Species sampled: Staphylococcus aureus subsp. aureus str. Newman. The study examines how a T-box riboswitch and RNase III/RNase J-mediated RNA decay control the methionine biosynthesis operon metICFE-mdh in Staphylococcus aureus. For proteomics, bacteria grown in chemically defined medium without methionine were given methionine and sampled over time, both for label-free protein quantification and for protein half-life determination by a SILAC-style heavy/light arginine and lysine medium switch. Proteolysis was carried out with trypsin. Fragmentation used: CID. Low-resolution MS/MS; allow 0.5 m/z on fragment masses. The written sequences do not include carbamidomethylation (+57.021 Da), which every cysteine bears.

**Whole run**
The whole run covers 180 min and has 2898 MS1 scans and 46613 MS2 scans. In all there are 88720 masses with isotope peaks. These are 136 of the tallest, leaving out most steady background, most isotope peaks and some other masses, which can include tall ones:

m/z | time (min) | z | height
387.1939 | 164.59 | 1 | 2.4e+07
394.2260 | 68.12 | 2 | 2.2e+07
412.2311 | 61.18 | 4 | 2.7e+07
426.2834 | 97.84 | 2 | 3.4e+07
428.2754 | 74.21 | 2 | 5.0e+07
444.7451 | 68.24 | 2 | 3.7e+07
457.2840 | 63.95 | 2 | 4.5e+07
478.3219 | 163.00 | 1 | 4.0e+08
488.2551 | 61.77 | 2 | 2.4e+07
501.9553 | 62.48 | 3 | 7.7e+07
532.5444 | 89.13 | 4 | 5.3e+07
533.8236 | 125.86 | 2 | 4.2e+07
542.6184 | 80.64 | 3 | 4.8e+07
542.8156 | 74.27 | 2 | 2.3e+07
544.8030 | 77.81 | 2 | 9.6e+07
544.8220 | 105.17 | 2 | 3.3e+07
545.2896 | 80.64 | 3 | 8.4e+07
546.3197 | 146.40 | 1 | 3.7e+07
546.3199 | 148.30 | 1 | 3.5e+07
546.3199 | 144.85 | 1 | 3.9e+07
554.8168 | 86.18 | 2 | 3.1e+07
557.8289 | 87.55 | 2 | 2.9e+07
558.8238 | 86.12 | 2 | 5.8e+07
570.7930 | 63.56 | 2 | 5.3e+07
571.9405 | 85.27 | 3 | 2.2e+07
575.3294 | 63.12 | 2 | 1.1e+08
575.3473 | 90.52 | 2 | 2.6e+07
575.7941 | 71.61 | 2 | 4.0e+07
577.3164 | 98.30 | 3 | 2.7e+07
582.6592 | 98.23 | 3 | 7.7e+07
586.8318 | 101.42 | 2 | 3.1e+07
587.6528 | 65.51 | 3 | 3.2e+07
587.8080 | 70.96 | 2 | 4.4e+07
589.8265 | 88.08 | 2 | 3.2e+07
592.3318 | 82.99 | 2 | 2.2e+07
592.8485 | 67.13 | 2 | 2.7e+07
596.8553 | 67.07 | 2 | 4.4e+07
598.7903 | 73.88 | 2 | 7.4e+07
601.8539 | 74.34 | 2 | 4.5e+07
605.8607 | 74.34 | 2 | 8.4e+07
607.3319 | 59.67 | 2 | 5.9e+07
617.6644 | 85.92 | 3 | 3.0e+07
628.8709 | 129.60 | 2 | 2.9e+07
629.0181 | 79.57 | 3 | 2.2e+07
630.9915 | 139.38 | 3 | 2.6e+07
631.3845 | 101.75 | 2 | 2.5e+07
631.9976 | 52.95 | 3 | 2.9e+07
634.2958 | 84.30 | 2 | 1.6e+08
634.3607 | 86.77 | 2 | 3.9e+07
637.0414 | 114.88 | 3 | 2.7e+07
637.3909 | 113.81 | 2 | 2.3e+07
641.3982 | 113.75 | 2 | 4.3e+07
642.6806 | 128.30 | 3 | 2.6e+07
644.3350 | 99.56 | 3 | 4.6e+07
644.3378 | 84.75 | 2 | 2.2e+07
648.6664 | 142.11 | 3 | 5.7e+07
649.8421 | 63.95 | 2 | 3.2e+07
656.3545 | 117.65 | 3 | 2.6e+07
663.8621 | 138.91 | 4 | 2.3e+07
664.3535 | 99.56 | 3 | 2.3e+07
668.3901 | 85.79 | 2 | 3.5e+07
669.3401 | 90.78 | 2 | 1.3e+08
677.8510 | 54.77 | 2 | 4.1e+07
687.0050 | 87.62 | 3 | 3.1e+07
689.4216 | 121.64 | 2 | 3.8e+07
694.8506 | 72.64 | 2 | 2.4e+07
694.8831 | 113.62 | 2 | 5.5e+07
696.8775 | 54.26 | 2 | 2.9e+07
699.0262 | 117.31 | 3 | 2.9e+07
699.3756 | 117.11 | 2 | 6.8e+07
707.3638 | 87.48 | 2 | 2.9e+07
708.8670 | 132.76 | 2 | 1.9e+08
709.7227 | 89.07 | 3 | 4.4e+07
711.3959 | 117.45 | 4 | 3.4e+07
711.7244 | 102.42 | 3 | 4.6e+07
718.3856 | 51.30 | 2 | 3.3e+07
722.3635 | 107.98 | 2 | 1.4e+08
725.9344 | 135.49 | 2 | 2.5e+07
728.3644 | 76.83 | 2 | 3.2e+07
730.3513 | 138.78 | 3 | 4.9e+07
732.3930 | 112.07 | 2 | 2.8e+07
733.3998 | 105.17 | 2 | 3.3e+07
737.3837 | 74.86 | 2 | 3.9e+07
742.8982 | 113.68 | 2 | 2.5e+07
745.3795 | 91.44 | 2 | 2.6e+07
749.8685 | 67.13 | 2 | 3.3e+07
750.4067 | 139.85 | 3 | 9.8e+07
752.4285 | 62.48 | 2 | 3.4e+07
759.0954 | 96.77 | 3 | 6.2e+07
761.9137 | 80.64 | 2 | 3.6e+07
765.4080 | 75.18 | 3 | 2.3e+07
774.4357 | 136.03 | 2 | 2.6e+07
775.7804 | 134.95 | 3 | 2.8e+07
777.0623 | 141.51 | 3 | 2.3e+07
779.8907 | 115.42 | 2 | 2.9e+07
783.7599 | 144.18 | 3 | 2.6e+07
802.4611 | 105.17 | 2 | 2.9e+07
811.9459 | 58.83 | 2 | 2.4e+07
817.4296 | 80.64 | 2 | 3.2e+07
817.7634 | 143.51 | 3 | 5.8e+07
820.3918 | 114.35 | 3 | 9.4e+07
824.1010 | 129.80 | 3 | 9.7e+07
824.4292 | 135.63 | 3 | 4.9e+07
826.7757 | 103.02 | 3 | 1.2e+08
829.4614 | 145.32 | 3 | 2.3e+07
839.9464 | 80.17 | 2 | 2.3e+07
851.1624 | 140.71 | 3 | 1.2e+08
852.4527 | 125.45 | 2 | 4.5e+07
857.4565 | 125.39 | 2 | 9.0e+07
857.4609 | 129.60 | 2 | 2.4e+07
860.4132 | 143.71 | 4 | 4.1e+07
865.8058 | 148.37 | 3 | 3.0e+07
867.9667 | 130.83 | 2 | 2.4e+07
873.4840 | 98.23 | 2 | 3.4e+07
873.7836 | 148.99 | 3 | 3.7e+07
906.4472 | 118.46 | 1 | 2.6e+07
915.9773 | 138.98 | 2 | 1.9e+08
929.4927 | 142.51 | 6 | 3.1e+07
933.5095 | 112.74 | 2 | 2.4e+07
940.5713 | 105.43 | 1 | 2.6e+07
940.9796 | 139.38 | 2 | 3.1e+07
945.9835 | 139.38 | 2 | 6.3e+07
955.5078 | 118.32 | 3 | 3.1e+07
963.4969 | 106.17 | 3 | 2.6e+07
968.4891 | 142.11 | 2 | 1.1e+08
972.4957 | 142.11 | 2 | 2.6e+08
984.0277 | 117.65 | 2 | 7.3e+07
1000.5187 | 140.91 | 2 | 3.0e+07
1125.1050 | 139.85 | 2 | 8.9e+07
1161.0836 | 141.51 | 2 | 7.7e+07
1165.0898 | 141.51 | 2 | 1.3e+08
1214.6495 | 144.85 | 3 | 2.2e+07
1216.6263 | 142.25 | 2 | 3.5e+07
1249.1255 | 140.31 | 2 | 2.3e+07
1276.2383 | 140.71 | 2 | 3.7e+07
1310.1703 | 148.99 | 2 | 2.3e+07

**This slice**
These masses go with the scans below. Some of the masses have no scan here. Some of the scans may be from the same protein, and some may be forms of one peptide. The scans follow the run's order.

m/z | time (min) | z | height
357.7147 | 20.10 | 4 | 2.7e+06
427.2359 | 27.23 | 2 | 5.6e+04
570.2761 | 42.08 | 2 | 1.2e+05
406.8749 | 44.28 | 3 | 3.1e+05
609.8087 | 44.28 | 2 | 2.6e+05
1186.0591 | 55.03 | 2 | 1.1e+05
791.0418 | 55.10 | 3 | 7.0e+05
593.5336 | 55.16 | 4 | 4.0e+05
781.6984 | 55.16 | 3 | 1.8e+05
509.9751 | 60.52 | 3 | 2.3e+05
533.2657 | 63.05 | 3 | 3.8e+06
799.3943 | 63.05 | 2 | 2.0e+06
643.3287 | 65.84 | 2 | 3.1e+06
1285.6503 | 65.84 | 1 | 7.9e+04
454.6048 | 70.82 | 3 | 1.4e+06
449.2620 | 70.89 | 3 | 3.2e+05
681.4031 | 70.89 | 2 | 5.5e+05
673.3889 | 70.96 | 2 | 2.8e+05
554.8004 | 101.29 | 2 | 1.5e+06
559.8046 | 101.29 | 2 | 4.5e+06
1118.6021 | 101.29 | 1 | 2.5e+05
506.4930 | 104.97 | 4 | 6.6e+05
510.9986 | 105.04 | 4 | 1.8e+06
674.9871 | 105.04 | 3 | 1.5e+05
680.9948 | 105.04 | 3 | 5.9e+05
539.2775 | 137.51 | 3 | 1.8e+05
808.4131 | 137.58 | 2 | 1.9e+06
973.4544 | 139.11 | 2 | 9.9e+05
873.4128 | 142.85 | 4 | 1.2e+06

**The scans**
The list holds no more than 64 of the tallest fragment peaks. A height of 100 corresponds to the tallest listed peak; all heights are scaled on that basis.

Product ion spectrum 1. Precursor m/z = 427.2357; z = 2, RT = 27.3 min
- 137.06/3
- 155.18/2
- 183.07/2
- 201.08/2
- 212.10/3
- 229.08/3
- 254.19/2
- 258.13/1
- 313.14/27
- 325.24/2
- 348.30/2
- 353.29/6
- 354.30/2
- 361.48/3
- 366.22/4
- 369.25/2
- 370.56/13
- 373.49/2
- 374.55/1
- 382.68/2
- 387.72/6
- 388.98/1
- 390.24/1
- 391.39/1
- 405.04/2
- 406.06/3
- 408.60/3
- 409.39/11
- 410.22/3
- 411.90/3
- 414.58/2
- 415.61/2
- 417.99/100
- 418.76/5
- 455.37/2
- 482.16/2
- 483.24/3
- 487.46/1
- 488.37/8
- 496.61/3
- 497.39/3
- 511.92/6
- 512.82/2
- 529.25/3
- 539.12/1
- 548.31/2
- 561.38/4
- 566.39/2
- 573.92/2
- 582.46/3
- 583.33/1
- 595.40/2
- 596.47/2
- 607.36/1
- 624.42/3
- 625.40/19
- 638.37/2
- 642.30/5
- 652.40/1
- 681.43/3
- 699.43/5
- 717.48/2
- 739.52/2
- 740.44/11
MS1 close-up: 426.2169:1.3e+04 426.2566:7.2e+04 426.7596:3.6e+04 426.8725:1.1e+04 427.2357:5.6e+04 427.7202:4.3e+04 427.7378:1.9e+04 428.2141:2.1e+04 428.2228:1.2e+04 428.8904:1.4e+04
Interpretation: IDHYLGK(+8.01)
Est. probability: 0.99
From: Glucose-6-phosphate 1-dehydrogenase (zwf, A0A0H3KGM7)
Fragment annotation:
m/z 325.24: y3 +LGK(+8.01)
m/z 488.37: y4 +Y
m/z 625.40: y5 +H
m/z 313.14: y5++
m/z 740.44: y6 +D
m/z 370.56: y6++
m/z 229.08: b2 +ID
m/z 366.22: b3 +H
m/z 529.25: b4 +Y
m/z 642.30: b5 +L
m/z 699.43: b6 +G
m/z 137.06: y1-H2O
m/z 624.42: b5-H2O
m/z 681.43: b6-H2O
m/z 201.08: a2
m/z 417.99: precursor-H2O++

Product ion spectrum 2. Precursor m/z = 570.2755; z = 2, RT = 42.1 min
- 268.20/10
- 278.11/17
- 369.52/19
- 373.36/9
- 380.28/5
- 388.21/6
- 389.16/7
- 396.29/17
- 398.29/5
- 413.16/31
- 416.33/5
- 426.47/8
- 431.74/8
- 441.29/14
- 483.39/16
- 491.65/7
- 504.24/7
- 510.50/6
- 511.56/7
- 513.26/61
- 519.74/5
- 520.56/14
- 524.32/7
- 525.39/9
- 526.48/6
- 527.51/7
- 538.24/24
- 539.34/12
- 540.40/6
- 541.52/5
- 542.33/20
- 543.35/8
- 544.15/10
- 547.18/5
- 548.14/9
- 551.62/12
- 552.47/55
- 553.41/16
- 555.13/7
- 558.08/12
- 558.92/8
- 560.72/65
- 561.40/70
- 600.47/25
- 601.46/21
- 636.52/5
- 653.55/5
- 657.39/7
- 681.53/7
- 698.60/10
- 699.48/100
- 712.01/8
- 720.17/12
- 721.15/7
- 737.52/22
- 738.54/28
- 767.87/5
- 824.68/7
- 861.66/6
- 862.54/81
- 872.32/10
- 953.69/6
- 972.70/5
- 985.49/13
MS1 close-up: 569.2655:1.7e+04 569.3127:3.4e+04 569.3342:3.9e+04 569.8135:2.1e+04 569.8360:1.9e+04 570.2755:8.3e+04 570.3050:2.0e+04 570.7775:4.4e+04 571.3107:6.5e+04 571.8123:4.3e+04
Interpretation: GGYYESSGALK(+8.01)
Est. probability: 0.99
From: Glucose-6-phosphate 1-dehydrogenase (zwf, A0A0H3KGM7)
Fragment annotation:
m/z 268.20: y2 +LK(+8.01)
m/z 396.29: y4 +GA
m/z 483.39: y5 +S
m/z 699.48: y7 +ES
m/z 862.54: y8 +Y
m/z 513.26: y9++ +Y
m/z 278.11: b3 +GGY
m/z 441.29: b4 +Y
m/z 657.39: b6 +ES
m/z 872.32: b9 +SGA
m/z 985.49: b10 +L
m/z 681.53: y7-H2O
m/z 561.40: precursor-H2O++

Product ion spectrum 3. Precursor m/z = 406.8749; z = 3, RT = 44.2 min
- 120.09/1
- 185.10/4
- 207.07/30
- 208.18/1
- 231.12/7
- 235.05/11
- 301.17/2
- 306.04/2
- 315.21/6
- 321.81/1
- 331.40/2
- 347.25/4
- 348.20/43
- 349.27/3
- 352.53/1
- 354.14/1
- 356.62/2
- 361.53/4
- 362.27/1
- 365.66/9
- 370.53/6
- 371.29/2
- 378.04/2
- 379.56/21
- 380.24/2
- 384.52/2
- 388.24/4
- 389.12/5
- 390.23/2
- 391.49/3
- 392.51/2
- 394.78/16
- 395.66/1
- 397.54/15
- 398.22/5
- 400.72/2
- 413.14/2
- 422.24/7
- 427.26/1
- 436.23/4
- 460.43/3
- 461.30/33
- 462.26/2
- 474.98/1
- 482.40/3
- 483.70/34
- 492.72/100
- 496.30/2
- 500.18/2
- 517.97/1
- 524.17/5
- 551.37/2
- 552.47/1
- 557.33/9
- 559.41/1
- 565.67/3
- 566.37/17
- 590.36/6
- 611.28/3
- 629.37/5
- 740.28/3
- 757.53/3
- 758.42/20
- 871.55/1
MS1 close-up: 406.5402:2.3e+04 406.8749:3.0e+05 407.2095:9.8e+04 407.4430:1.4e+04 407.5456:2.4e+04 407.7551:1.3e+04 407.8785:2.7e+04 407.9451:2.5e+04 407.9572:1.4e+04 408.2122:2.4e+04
Interpretation: SFK(+8.01)EEEIYR(+10.01)
Est. probability: 0.99
From: Glucose-6-phosphate 1-dehydrogenase (zwf, A0A0H3KGM7)
Fragment annotation:
m/z 185.10: y1 +R(+10.01)
m/z 348.20: y2 +Y
m/z 461.30: y3 +I
m/z 231.12: y3++
m/z 590.36: y4 +E
m/z 492.72: y7++ +K(+8.01)EE
m/z 566.37: y8++ +F
m/z 235.05: b2 +SF
m/z 629.37: b5 +K(+8.01)EE
m/z 315.21: b5++
m/z 758.42: b6 +E
m/z 379.56: b6++
m/z 436.23: b7++ +I
m/z 483.70: y7-H2O++
m/z 557.33: y8-H2O++
m/z 611.28: b5-H2O
m/z 207.07: a2
m/z 462.26: y3 isotope

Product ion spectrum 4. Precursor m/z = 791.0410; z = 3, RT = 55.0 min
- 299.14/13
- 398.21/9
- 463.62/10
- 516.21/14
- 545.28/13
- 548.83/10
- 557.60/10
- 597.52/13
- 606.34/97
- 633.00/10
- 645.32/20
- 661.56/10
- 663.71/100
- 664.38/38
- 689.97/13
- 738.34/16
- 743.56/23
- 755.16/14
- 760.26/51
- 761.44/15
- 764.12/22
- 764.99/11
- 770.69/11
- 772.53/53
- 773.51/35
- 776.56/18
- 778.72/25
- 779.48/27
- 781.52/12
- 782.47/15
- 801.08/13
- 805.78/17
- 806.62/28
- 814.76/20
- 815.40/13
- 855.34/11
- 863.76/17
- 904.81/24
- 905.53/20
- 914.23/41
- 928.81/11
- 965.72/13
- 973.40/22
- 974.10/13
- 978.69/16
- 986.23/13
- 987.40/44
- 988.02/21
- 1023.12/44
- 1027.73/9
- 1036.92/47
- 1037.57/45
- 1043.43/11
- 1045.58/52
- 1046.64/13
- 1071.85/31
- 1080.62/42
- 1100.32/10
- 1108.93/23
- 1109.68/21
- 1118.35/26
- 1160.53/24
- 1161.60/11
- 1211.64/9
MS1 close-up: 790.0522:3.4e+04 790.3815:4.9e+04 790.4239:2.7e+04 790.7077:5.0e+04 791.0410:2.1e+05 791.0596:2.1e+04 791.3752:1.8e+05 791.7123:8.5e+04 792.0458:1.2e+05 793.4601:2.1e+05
Interpretation: AYR(+10.01)DEDR(+10.01)VADDSNTPTFVSGK(+8.01)
Est. probability: 0.99
From: Glucose-6-phosphate 1-dehydrogenase (zwf, A0A0H3KGM7)
Fragment annotation:
m/z 299.14: y3 +SGK(+8.01)
m/z 398.21: y4 +V
m/z 545.28: y5 +F
m/z 743.56: y7 +PT
m/z 1045.58: y10 +SNT
m/z 1160.53: y11 +D
m/z 806.62: y15++
m/z 928.81: y17++ +ED
m/z 986.23: y18++ +D
m/z 516.21: b4
m/z 645.32: b5 +E
m/z 760.26: b6 +D
m/z 463.62: b7++ +R(+10.01)
m/z 548.83: b9++ +VA
m/z 1211.64: b10 +D
m/z 606.34: b10++
m/z 663.71: b11++ +D
m/z 814.76: b14++ +SNT
m/z 914.23: b16++ +PT
m/z 987.40: b17++ +F
m/z 1036.92: b18++ +V
m/z 1080.62: b19++ +S
m/z 1108.93: b20++ +G
m/z 597.52: b10-H2O++
m/z 863.76: b15++ or y16++
m/z 761.44: b6 isotope
m/z 1046.64: y10 isotope
m/z 1161.60: y11 isotope

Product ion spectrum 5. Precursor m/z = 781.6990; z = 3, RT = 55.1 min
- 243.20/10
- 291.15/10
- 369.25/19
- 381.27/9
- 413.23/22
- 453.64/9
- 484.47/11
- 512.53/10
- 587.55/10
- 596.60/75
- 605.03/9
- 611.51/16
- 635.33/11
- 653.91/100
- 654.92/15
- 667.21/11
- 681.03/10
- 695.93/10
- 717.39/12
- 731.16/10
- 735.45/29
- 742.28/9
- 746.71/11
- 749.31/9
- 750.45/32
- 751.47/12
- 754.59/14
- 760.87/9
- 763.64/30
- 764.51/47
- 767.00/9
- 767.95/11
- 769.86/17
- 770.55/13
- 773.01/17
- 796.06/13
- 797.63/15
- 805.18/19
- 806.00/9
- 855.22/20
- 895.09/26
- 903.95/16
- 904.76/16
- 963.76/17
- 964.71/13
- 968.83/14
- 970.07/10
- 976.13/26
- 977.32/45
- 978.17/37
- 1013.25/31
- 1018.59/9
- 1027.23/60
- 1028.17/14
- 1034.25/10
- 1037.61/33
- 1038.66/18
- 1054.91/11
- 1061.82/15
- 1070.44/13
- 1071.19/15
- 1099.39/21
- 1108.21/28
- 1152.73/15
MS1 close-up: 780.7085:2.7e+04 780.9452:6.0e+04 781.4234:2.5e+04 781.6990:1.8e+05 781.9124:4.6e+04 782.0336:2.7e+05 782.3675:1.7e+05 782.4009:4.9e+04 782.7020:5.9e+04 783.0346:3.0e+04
Interpretation: AYRDEDRVADDSNTPTFVSGK
Est. probability: 0.99
From: Glucose-6-phosphate 1-dehydrogenase (zwf, A0A0H3KGM7)
Fragment annotation:
m/z 291.15: y3 +SGK
m/z 735.45: y7
m/z 1037.61: y10 +SNT
m/z 1152.73: y11 +D
m/z 797.63: y15++
m/z 855.22: y16++ +D
m/z 1054.91: y19++ +RDE
m/z 635.33: b5
m/z 750.45: b6 +D
m/z 596.60: b10++
m/z 653.91: b11++ +D
m/z 754.59: b13++ +SN
m/z 805.18: b14++ +T
m/z 903.95: b16++ +PT
m/z 1027.23: b18++ +FV
m/z 1070.44: b19++ +S
m/z 1099.39: b20++ +G
m/z 796.06: b14-H2O++
m/z 895.09: b16-H2O++
m/z 977.32: y18++ or b17++
m/z 751.47: b6 isotope
m/z 1038.66: y10 isotope

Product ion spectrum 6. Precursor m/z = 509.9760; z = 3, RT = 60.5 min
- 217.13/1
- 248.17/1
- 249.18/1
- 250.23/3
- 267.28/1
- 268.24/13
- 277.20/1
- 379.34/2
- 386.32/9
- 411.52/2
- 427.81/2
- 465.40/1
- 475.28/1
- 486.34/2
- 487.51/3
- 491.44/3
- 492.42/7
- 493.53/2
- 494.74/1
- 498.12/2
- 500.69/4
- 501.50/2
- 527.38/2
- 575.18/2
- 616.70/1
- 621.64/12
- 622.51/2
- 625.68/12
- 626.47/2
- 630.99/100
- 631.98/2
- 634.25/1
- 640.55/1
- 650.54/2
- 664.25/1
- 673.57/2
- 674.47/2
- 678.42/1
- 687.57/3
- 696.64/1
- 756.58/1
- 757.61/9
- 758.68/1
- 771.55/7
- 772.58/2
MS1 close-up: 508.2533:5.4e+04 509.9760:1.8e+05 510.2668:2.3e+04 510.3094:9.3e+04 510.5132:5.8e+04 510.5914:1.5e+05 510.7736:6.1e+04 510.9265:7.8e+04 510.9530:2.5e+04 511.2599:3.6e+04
Interpretation: R(+10.01)LVIEK(+8.01)PFGSDLK(+8.01)
Est. probability: 0.99
From: Glucose-6-phosphate 1-dehydrogenase (zwf, A0A0H3KGM7)
Fragment annotation:
m/z 268.24: y2 +LK(+8.01)
m/z 527.38: y5 +GSD
m/z 674.47: y6 +F
m/z 771.55: y7 +P
m/z 386.32: y7++
m/z 492.42: b4
m/z 757.61: b6 +EK(+8.01)
m/z 630.99: b11++
m/z 687.57: b12++ +L
m/z 250.23: y2-H2O
m/z 493.53: b4 isotope
m/z 758.68: b6 isotope
m/z 772.58: y7 isotope

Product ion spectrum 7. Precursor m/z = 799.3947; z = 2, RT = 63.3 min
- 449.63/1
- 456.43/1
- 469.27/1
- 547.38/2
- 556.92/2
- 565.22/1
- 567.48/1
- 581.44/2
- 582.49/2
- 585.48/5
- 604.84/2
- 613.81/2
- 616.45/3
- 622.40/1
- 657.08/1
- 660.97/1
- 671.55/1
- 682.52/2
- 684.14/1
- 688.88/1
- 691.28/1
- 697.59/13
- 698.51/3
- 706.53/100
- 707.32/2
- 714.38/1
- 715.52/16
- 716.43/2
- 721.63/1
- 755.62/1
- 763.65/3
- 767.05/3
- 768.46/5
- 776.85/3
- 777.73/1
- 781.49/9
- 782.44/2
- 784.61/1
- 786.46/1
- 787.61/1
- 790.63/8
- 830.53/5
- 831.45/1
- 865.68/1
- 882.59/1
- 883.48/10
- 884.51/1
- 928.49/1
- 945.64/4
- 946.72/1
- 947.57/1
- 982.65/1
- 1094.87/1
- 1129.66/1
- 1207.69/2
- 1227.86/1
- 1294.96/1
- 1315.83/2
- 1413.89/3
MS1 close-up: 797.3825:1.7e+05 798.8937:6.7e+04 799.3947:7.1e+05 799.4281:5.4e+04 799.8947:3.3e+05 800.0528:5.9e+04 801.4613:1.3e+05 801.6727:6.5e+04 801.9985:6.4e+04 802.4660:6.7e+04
Interpretation: ADVSNR(+10.01)DDVFNAVR(+10.01)
Est. probability: 0.99
From: Diacetyl reductase [(S)-acetoin forming] (butA, P66775)
Fragment annotation:
m/z 616.45: y5
m/z 715.52: y6 +V
m/z 830.53: y7 +D
m/z 945.64: y8 +D
m/z 706.53: y12++
m/z 768.46: b7
m/z 883.48: b8 +D
m/z 1413.89: b13
m/z 697.59: y6-H2O or y12-H2O++
m/z 790.63: precursor-H2O++
m/z 716.43: y6 isotope
m/z 831.45: y7 isotope
m/z 884.51: b8 isotope
m/z 946.72: y8 isotope

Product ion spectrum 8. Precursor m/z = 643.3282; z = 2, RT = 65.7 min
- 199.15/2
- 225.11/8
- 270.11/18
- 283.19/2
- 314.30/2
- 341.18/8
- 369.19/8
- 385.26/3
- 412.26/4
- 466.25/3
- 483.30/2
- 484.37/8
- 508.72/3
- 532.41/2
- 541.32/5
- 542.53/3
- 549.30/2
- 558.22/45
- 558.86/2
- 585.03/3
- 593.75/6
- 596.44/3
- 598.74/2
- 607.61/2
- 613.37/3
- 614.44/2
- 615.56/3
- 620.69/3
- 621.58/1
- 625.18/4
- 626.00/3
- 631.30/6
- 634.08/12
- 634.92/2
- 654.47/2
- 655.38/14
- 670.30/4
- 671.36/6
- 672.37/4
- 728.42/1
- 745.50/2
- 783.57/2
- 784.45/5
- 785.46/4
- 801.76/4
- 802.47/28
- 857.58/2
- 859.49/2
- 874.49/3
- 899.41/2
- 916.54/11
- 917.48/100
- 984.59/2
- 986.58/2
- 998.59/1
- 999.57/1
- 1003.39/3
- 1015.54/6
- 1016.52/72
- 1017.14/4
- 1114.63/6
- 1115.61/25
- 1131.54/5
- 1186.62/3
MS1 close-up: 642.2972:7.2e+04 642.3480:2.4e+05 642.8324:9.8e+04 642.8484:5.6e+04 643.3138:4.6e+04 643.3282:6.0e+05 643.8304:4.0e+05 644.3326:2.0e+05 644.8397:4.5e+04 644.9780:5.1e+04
Interpretation: VAVVDFNEEGAK(+8.01)
Est. probability: 0.99
From: Diacetyl reductase [(S)-acetoin forming] (butA, P66775)
Fragment annotation:
m/z 283.19: y3 +GAK(+8.01)
m/z 412.26: y4 +E
m/z 541.32: y5 +E
m/z 655.38: y6 +N
m/z 802.47: y7 +F
m/z 917.48: y8 +D
m/z 1016.52: y9 +V
m/z 1115.61: y10 +V
m/z 558.22: y10++
m/z 1186.62: y11 +A
m/z 270.11: b3 +VAV
m/z 369.19: b4 +V
m/z 484.37: b5 +D
m/z 631.30: b6 +F
m/z 745.50: b7 +N
m/z 874.49: b8 +E
m/z 1003.39: b9 +E
m/z 1131.54: b11 +GA
m/z 784.45: y7-H2O
m/z 899.41: y8-H2O
m/z 466.25: b5-H2O
m/z 613.37: b6-H2O
m/z 728.42: b7-NH3
m/z 1114.63: b11-NH3
m/z 634.08: precursor-H2O++

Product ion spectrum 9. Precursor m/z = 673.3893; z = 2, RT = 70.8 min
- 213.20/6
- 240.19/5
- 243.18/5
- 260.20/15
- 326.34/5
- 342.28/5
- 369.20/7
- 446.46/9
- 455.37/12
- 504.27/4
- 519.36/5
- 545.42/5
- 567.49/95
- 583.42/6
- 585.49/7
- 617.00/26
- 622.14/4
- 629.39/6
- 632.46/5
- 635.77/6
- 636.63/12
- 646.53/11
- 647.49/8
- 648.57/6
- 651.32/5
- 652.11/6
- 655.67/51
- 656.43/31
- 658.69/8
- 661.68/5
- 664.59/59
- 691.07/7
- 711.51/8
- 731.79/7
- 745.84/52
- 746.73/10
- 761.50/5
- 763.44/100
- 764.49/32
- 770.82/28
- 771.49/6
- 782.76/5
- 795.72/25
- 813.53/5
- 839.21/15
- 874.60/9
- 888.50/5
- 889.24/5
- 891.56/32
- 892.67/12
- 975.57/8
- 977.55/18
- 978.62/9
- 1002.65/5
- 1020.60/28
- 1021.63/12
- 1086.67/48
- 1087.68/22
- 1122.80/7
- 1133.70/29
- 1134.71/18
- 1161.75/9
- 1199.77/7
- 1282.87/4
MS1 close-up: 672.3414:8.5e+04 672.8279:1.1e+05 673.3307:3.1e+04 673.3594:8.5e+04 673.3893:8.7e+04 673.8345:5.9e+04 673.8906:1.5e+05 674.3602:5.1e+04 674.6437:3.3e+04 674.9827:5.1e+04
Interpretation: LVIEKPFGSDLK
Est. probability: 0.99
From: Glucose-6-phosphate 1-dehydrogenase (zwf, A0A0H3KGM7)
Fragment annotation:
m/z 260.20: y2 +LK
m/z 519.36: y5 +GSD
m/z 763.44: y7 +PF
m/z 891.56: y8 +K
m/z 446.46: y8++
m/z 1020.60: y9 +E
m/z 1133.70: y10 +I
m/z 567.49: y10++
m/z 617.00: y11++ +V
m/z 213.20: b2 +LV
m/z 326.34: b3 +I
m/z 455.37: b4 +E
m/z 583.42: b5 +K
m/z 1086.67: b10
m/z 1199.77: b11 +L
m/z 243.18: y2-NH3
m/z 874.60: y8-NH3
m/z 1002.65: y9-H2O
m/z 664.59: precursor-H2O++
m/z 764.49: y7 isotope
m/z 892.67: y8 isotope
m/z 1021.63: y9 isotope
m/z 1087.68: b10 isotope
m/z 1134.71: y10 isotope

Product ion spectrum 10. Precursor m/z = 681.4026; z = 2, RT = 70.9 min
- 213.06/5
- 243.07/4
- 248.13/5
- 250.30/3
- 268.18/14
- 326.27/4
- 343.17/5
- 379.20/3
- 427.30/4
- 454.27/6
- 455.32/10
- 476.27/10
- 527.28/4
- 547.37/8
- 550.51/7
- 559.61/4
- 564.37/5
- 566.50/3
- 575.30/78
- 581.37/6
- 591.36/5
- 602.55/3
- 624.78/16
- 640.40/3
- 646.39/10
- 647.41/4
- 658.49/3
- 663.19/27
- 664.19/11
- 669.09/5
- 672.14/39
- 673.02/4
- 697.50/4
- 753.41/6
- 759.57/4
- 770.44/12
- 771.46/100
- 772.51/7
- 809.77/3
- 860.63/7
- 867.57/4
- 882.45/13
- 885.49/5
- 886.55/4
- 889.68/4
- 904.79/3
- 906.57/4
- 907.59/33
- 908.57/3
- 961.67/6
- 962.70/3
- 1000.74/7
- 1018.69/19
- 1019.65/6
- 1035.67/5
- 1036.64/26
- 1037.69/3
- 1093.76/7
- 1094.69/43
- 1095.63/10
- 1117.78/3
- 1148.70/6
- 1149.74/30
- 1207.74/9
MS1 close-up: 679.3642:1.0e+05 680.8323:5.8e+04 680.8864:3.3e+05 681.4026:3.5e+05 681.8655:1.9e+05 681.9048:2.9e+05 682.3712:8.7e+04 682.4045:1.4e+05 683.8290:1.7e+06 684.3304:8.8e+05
Relative to scan 9, the neutral mass is about 16.03 Da heavier. Shared peaks include that scan's b3 and b4. Moved by the same mass, divided by the ion's charge: that scan's y8 to 907.59, y9 to 1036.64, y10 to 1149.74, y10++ to 575.30, y11++ to 624.78.
Interpretation: LVIEK(+8.01)PFGSDLK(+8.01)
Est. probability: 0.99
From: Glucose-6-phosphate 1-dehydrogenase (zwf, A0A0H3KGM7)
Fragment annotation:
m/z 268.18: y2 +LK(+8.01)
m/z 527.28: y5 +GSD
m/z 771.46: y7 +PF
m/z 907.59: y8 +K(+8.01)
m/z 1036.64: y9 +E
m/z 1149.74: y10 +I
m/z 575.30: y10++
m/z 624.78: y11++ +V
m/z 326.27: b3 +LVI
m/z 455.32: b4 +E
m/z 591.36: b5 +K(+8.01)
m/z 1094.69: b10
m/z 1207.74: b11 +L
m/z 250.30: y2-H2O
m/z 753.41: y7-H2O
m/z 1018.69: y9-H2O
m/z 961.67: b9-H2O
m/z 427.30: a4
m/z 672.14: precursor-H2O++
m/z 772.51: y7 isotope
m/z 908.57: y8 isotope
m/z 1037.69: y9 isotope
m/z 1095.63: b10 isotope

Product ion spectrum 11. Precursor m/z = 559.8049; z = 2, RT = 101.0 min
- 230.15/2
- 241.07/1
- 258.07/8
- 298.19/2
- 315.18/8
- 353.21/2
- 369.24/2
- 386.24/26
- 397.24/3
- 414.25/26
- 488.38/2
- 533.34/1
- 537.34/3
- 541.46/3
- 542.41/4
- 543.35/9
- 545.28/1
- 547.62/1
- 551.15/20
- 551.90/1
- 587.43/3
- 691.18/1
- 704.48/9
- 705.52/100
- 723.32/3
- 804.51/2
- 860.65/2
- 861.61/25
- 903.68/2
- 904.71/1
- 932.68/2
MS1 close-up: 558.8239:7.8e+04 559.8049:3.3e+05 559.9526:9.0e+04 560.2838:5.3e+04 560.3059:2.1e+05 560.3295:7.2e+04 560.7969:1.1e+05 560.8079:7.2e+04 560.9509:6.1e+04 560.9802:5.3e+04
Interpretation: WAGVPFYIR(+10.01)
Est. probability: 0.99
From: Glucose-6-phosphate 1-dehydrogenase (zwf, A0A0H3KGM7)
Fragment annotation:
m/z 705.52: y5
m/z 804.51: y6 +V
m/z 861.61: y7 +G
m/z 932.68: y8 +A
m/z 258.07: b2 +WA
m/z 315.18: b3 +G
m/z 414.25: b4 +V
m/z 397.24: b4-NH3
m/z 230.15: a2
m/z 386.24: a4
m/z 551.15: precursor-H2O++

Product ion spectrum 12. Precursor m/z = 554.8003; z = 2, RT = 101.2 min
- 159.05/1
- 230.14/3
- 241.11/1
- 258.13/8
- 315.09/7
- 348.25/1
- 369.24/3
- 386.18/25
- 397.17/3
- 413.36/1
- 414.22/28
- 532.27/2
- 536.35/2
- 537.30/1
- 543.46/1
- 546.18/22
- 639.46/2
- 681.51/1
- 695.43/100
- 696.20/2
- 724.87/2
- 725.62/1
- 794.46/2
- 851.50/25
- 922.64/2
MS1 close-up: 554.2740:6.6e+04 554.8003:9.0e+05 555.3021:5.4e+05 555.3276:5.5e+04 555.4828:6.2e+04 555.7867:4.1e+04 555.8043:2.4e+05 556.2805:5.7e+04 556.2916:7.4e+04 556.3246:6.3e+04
Compared with scan 11, the neutral mass is about 10.01 Da lighter. Recurring here: that scan's b2, b3 and b4. Shifted by that mass: that scan's y5 to 695.43, y6 to 794.46, y7 to 851.50, y8 to 922.64.
Interpretation: WAGVPFYIR
Est. probability: 0.99
From: Glucose-6-phosphate 1-dehydrogenase (zwf, A0A0H3KGM7)
Fragment annotation:
m/z 695.43: y5
m/z 794.46: y6 +V
m/z 851.50: y7 +G
m/z 922.64: y8 +A
m/z 258.13: b2 +WA
m/z 315.09: b3 +G
m/z 414.22: b4 +V
m/z 397.17: b4-NH3
m/z 230.14: a2
m/z 386.18: a4

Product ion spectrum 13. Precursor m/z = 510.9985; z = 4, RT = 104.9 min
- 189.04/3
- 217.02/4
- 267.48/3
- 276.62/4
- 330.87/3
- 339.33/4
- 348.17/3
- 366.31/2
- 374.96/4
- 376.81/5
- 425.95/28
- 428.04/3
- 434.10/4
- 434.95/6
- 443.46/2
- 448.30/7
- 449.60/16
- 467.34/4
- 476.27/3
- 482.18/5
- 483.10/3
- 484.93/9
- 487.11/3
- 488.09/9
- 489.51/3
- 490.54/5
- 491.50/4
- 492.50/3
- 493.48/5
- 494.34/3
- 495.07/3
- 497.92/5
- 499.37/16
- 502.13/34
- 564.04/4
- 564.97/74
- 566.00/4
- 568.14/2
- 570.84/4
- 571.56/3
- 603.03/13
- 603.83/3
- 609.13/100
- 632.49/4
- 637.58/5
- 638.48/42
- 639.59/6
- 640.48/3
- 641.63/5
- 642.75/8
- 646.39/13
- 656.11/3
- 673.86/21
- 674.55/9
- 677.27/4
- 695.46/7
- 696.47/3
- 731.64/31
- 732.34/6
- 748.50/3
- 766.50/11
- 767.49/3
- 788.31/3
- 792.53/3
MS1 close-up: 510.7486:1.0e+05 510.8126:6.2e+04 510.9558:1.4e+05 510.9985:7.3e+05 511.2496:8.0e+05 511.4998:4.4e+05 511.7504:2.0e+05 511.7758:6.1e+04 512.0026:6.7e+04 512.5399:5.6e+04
Interpretation: DTNK(+8.01)IDAFMEHVFYHR(+10.01)
Est. probability: 0.99
From: Glucose-6-phosphate 1-dehydrogenase (zwf, A0A0H3KGM7)
Fragment annotation:
m/z 632.49: y4
m/z 499.37: y7++ +EHV
m/z 564.97: y8++ +M
m/z 638.48: y9++ +F
m/z 673.86: y10++ +A
m/z 488.09: y11+++ +D
m/z 609.13: y14+++ +NK(+8.01)I
m/z 695.46: b6
m/z 766.50: b7 +A
m/z 425.95: y9+++ or y6-H2O++
m/z 731.64: y11++ or y5
m/z 696.47: b6 isotope
m/z 767.49: b7 isotope

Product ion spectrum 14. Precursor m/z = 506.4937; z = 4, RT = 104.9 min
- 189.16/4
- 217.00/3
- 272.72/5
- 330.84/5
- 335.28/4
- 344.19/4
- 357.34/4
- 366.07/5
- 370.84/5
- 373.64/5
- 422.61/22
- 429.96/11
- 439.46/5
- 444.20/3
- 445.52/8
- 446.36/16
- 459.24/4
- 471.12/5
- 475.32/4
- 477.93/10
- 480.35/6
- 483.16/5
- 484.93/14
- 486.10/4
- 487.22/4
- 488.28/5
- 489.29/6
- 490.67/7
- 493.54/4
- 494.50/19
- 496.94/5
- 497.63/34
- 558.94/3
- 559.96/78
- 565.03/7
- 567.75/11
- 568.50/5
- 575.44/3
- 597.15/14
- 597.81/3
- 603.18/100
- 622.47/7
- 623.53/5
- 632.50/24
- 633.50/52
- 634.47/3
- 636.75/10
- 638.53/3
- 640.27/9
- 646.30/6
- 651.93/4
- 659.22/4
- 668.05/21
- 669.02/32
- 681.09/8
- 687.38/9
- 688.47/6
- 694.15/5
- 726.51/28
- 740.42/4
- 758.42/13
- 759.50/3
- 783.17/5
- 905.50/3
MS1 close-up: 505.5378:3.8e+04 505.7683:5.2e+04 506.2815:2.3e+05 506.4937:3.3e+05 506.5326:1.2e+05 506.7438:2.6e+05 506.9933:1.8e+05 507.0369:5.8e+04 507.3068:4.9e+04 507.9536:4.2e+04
Interpretation: DTNKIDAFMEHVFYHR
Est. probability: 0.99
From: Glucose-6-phosphate 1-dehydrogenase (zwf, A0A0H3KGM7)
Fragment annotation:
m/z 475.32: y3 +YHR
m/z 622.47: y4 +F
m/z 429.96: y6++ +HV
m/z 494.50: y7++ +E
m/z 559.96: y8++ +M
m/z 633.50: y9++ +F
m/z 422.61: y9+++
m/z 669.02: y10++ +A
m/z 446.36: y10+++
m/z 726.51: y11++ +D
m/z 484.93: y11+++
m/z 603.18: y14+++ +NKI
m/z 636.75: y15+++ +T
m/z 217.00: b2 +DT
m/z 459.24: b4 +NK
m/z 687.38: b6 +ID
m/z 758.42: b7 +A
m/z 905.50: b8 +F
m/z 651.93: b11++ +MEH
m/z 740.42: b7-H2O
m/z 189.16: a2
m/z 759.50: b7 isotope

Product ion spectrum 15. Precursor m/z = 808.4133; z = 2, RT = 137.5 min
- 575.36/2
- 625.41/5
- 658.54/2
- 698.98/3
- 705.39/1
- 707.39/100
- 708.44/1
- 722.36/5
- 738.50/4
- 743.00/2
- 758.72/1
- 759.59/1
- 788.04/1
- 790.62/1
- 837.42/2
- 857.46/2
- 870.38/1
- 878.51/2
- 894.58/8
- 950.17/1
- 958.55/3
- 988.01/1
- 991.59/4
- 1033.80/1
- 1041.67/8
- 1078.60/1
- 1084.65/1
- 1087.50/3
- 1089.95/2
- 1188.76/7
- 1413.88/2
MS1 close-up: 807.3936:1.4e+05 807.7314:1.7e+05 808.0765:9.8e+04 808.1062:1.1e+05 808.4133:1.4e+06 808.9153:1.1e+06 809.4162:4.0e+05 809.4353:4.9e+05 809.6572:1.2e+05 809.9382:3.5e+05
Interpretation: MAPQFFGVISDYLK
Est. probability: 0.99
From: Glucose-6-phosphate 1-dehydrogenase (zwf, A0A0H3KGM7)
Fragment annotation:
m/z 625.41: y5
m/z 738.50: y6 +I
m/z 894.58: y8 +GV
m/z 1041.67: y9 +F
m/z 1188.76: y10 +F
m/z 1413.88: y12 +PQ
m/z 707.39: y12++
m/z 743.00: y13++ +A
m/z 575.36: b5
m/z 722.36: b6 +F
m/z 878.51: b8 +GV
m/z 991.59: b9 +I
m/z 1078.60: b10 +S
m/z 705.39: b6-NH3

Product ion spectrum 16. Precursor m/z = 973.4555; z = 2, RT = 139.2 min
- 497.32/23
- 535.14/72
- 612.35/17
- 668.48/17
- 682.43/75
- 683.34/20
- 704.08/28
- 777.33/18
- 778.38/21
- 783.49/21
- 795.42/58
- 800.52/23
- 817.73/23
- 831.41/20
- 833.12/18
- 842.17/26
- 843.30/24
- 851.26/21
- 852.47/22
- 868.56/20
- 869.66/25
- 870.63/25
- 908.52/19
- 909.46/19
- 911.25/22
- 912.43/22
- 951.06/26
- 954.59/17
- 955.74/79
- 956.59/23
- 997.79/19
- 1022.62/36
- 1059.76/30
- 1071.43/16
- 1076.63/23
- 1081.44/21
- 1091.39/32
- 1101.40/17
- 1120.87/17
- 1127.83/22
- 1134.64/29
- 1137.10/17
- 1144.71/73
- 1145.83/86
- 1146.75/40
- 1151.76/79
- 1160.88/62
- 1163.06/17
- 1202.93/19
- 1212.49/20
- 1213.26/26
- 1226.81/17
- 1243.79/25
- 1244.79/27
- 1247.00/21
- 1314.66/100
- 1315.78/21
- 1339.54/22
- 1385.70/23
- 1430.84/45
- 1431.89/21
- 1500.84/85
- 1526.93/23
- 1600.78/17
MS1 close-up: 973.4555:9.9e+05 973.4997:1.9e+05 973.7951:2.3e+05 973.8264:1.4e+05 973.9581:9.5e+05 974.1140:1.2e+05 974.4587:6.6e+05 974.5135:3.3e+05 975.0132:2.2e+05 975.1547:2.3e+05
Interpretation: MNTVDAYENLLFDCLK
Est. probability: 0.99
From: Glucose-6-phosphate 1-dehydrogenase (zwf, A0A0H3KGM7)
Fragment annotation:
m/z 535.14: y4
m/z 682.43: y5 +F
m/z 908.52: y7 +LL
m/z 1022.62: y8 +N
m/z 1151.76: y9 +E
m/z 1314.66: y10 +Y
m/z 1385.70: y11 +A
m/z 1500.84: y12 +D
m/z 800.52: y13++ +V
m/z 851.26: y14++ +T
m/z 1526.93: b13
m/z 777.33: b7-H2O
m/z 778.38: b7-NH3 or y6-NH3
m/z 795.42: b7 or y6
m/z 1134.64: b10-NH3 or y9-NH3
m/z 683.34: y5 isotope
m/z 1315.78: y10 isotope

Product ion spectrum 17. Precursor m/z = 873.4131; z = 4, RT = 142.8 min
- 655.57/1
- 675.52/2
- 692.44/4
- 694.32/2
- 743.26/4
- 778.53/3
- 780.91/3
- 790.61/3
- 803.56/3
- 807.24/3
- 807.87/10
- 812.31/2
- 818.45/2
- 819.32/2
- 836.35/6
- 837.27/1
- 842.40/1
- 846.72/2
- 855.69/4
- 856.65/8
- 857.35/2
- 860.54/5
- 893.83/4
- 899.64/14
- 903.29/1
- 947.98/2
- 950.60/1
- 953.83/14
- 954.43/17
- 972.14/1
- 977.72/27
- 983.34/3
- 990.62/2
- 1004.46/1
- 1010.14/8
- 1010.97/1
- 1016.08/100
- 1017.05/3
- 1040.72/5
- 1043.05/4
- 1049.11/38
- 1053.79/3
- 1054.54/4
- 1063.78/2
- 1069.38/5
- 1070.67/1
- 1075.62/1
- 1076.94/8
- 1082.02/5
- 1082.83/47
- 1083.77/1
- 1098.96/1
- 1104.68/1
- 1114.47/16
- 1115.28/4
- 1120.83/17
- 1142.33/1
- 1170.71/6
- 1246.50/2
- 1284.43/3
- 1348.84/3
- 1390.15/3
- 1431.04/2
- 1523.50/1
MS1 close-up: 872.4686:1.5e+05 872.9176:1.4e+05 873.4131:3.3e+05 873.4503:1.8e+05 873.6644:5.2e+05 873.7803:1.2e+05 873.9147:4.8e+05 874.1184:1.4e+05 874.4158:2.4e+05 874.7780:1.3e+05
Interpretation: MNTVDAYENLLFDCLK(+8.01)GDATNFTHWEELK(+8.01)
Est. probability: 0.99
From: Glucose-6-phosphate 1-dehydrogenase (zwf, A0A0H3KGM7)
Fragment annotation:
m/z 692.44: y11++
m/z 1040.72: y17++
m/z 1114.47: y18++ +F
m/z 1170.71: y19++ +L
m/z 1284.43: y21++ +NL
m/z 856.65: y21+++
m/z 1348.84: y22++ +E
m/z 899.64: y22+++
m/z 953.83: y23+++ +Y
m/z 977.72: y24+++ +A
m/z 1016.08: y25+++ +D
m/z 1049.11: y26+++ +V
m/z 1082.83: y27+++ +T
m/z 1120.83: y28+++ +N
m/z 1054.54: b18++
m/z 1390.15: b24++
m/z 1246.50: b11-H2O
m/z 1010.14: y25-H2O+++ or y25-NH3+++

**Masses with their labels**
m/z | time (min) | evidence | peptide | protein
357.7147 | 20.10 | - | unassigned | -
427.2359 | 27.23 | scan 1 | IDHYLGK(+8.01) | zwf
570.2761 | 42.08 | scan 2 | GGYYESSGALK(+8.01) | zwf
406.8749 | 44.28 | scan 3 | SFK(+8.01)EEEIYR(+10.01) | zwf
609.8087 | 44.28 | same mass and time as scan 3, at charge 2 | SFK(+8.01)EEEIYR(+10.01) | zwf
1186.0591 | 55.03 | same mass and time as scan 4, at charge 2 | AYR(+10.01)DEDR(+10.01)VADDSNTPTFVSGK(+8.01) | zwf
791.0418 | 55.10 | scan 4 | AYR(+10.01)DEDR(+10.01)VADDSNTPTFVSGK(+8.01) | zwf
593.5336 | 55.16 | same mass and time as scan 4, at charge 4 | AYR(+10.01)DEDR(+10.01)VADDSNTPTFVSGK(+8.01) | zwf
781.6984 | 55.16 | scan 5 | AYRDEDRVADDSNTPTFVSGK | zwf
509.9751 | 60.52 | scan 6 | R(+10.01)LVIEK(+8.01)PFGSDLK(+8.01) | zwf
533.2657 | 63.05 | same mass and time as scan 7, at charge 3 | ADVSNR(+10.01)DDVFNAVR(+10.01) | butA
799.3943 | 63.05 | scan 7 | ADVSNR(+10.01)DDVFNAVR(+10.01) | butA
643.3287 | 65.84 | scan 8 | VAVVDFNEEGAK(+8.01) | butA
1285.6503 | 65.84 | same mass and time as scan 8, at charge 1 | VAVVDFNEEGAK(+8.01) | butA
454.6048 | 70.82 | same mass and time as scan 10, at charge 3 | LVIEK(+8.01)PFGSDLK(+8.01) | zwf
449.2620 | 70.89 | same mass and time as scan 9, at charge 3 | LVIEKPFGSDLK | zwf
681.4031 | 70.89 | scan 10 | LVIEK(+8.01)PFGSDLK(+8.01) | zwf
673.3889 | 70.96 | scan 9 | LVIEKPFGSDLK | zwf
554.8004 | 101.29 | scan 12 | WAGVPFYIR | zwf
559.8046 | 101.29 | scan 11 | WAGVPFYIR(+10.01) | zwf
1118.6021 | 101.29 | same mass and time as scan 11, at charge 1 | WAGVPFYIR(+10.01) | zwf
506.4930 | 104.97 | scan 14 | DTNKIDAFMEHVFYHR | zwf
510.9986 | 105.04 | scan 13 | DTNK(+8.01)IDAFMEHVFYHR(+10.01) | zwf
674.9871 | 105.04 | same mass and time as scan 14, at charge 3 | DTNKIDAFMEHVFYHR | zwf
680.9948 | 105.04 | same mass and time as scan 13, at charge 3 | DTNK(+8.01)IDAFMEHVFYHR(+10.01) | zwf
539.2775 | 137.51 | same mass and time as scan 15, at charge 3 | MAPQFFGVISDYLK | zwf
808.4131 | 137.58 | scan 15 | MAPQFFGVISDYLK | zwf
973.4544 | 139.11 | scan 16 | MNTVDAYENLLFDCLK | zwf
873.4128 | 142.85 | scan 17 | MNTVDAYENLLFDCLK(+8.01)GDATNFTHWEELK(+8.01) | zwf

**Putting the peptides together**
- Scans 1, 2, 3, 4, 5, 6, 9, 10, 11, 12, 13, 14, 15, 16 and 17: 11 peptides of Glucose-6-phosphate 1-dehydrogenase (zwf, A0A0H3KGM7). These scans cover residues 72-87, 122-135, 147-159, 171-186, 228-238, 305-325, 333-341 and 417-445 of its 494 residues.
- Scans 7 and 8: 2 peptides of Diacetyl reductase [(S)-acetoin forming] (butA, P66775). These scans cover residues 31-42 and 60-73 of its 258 residues.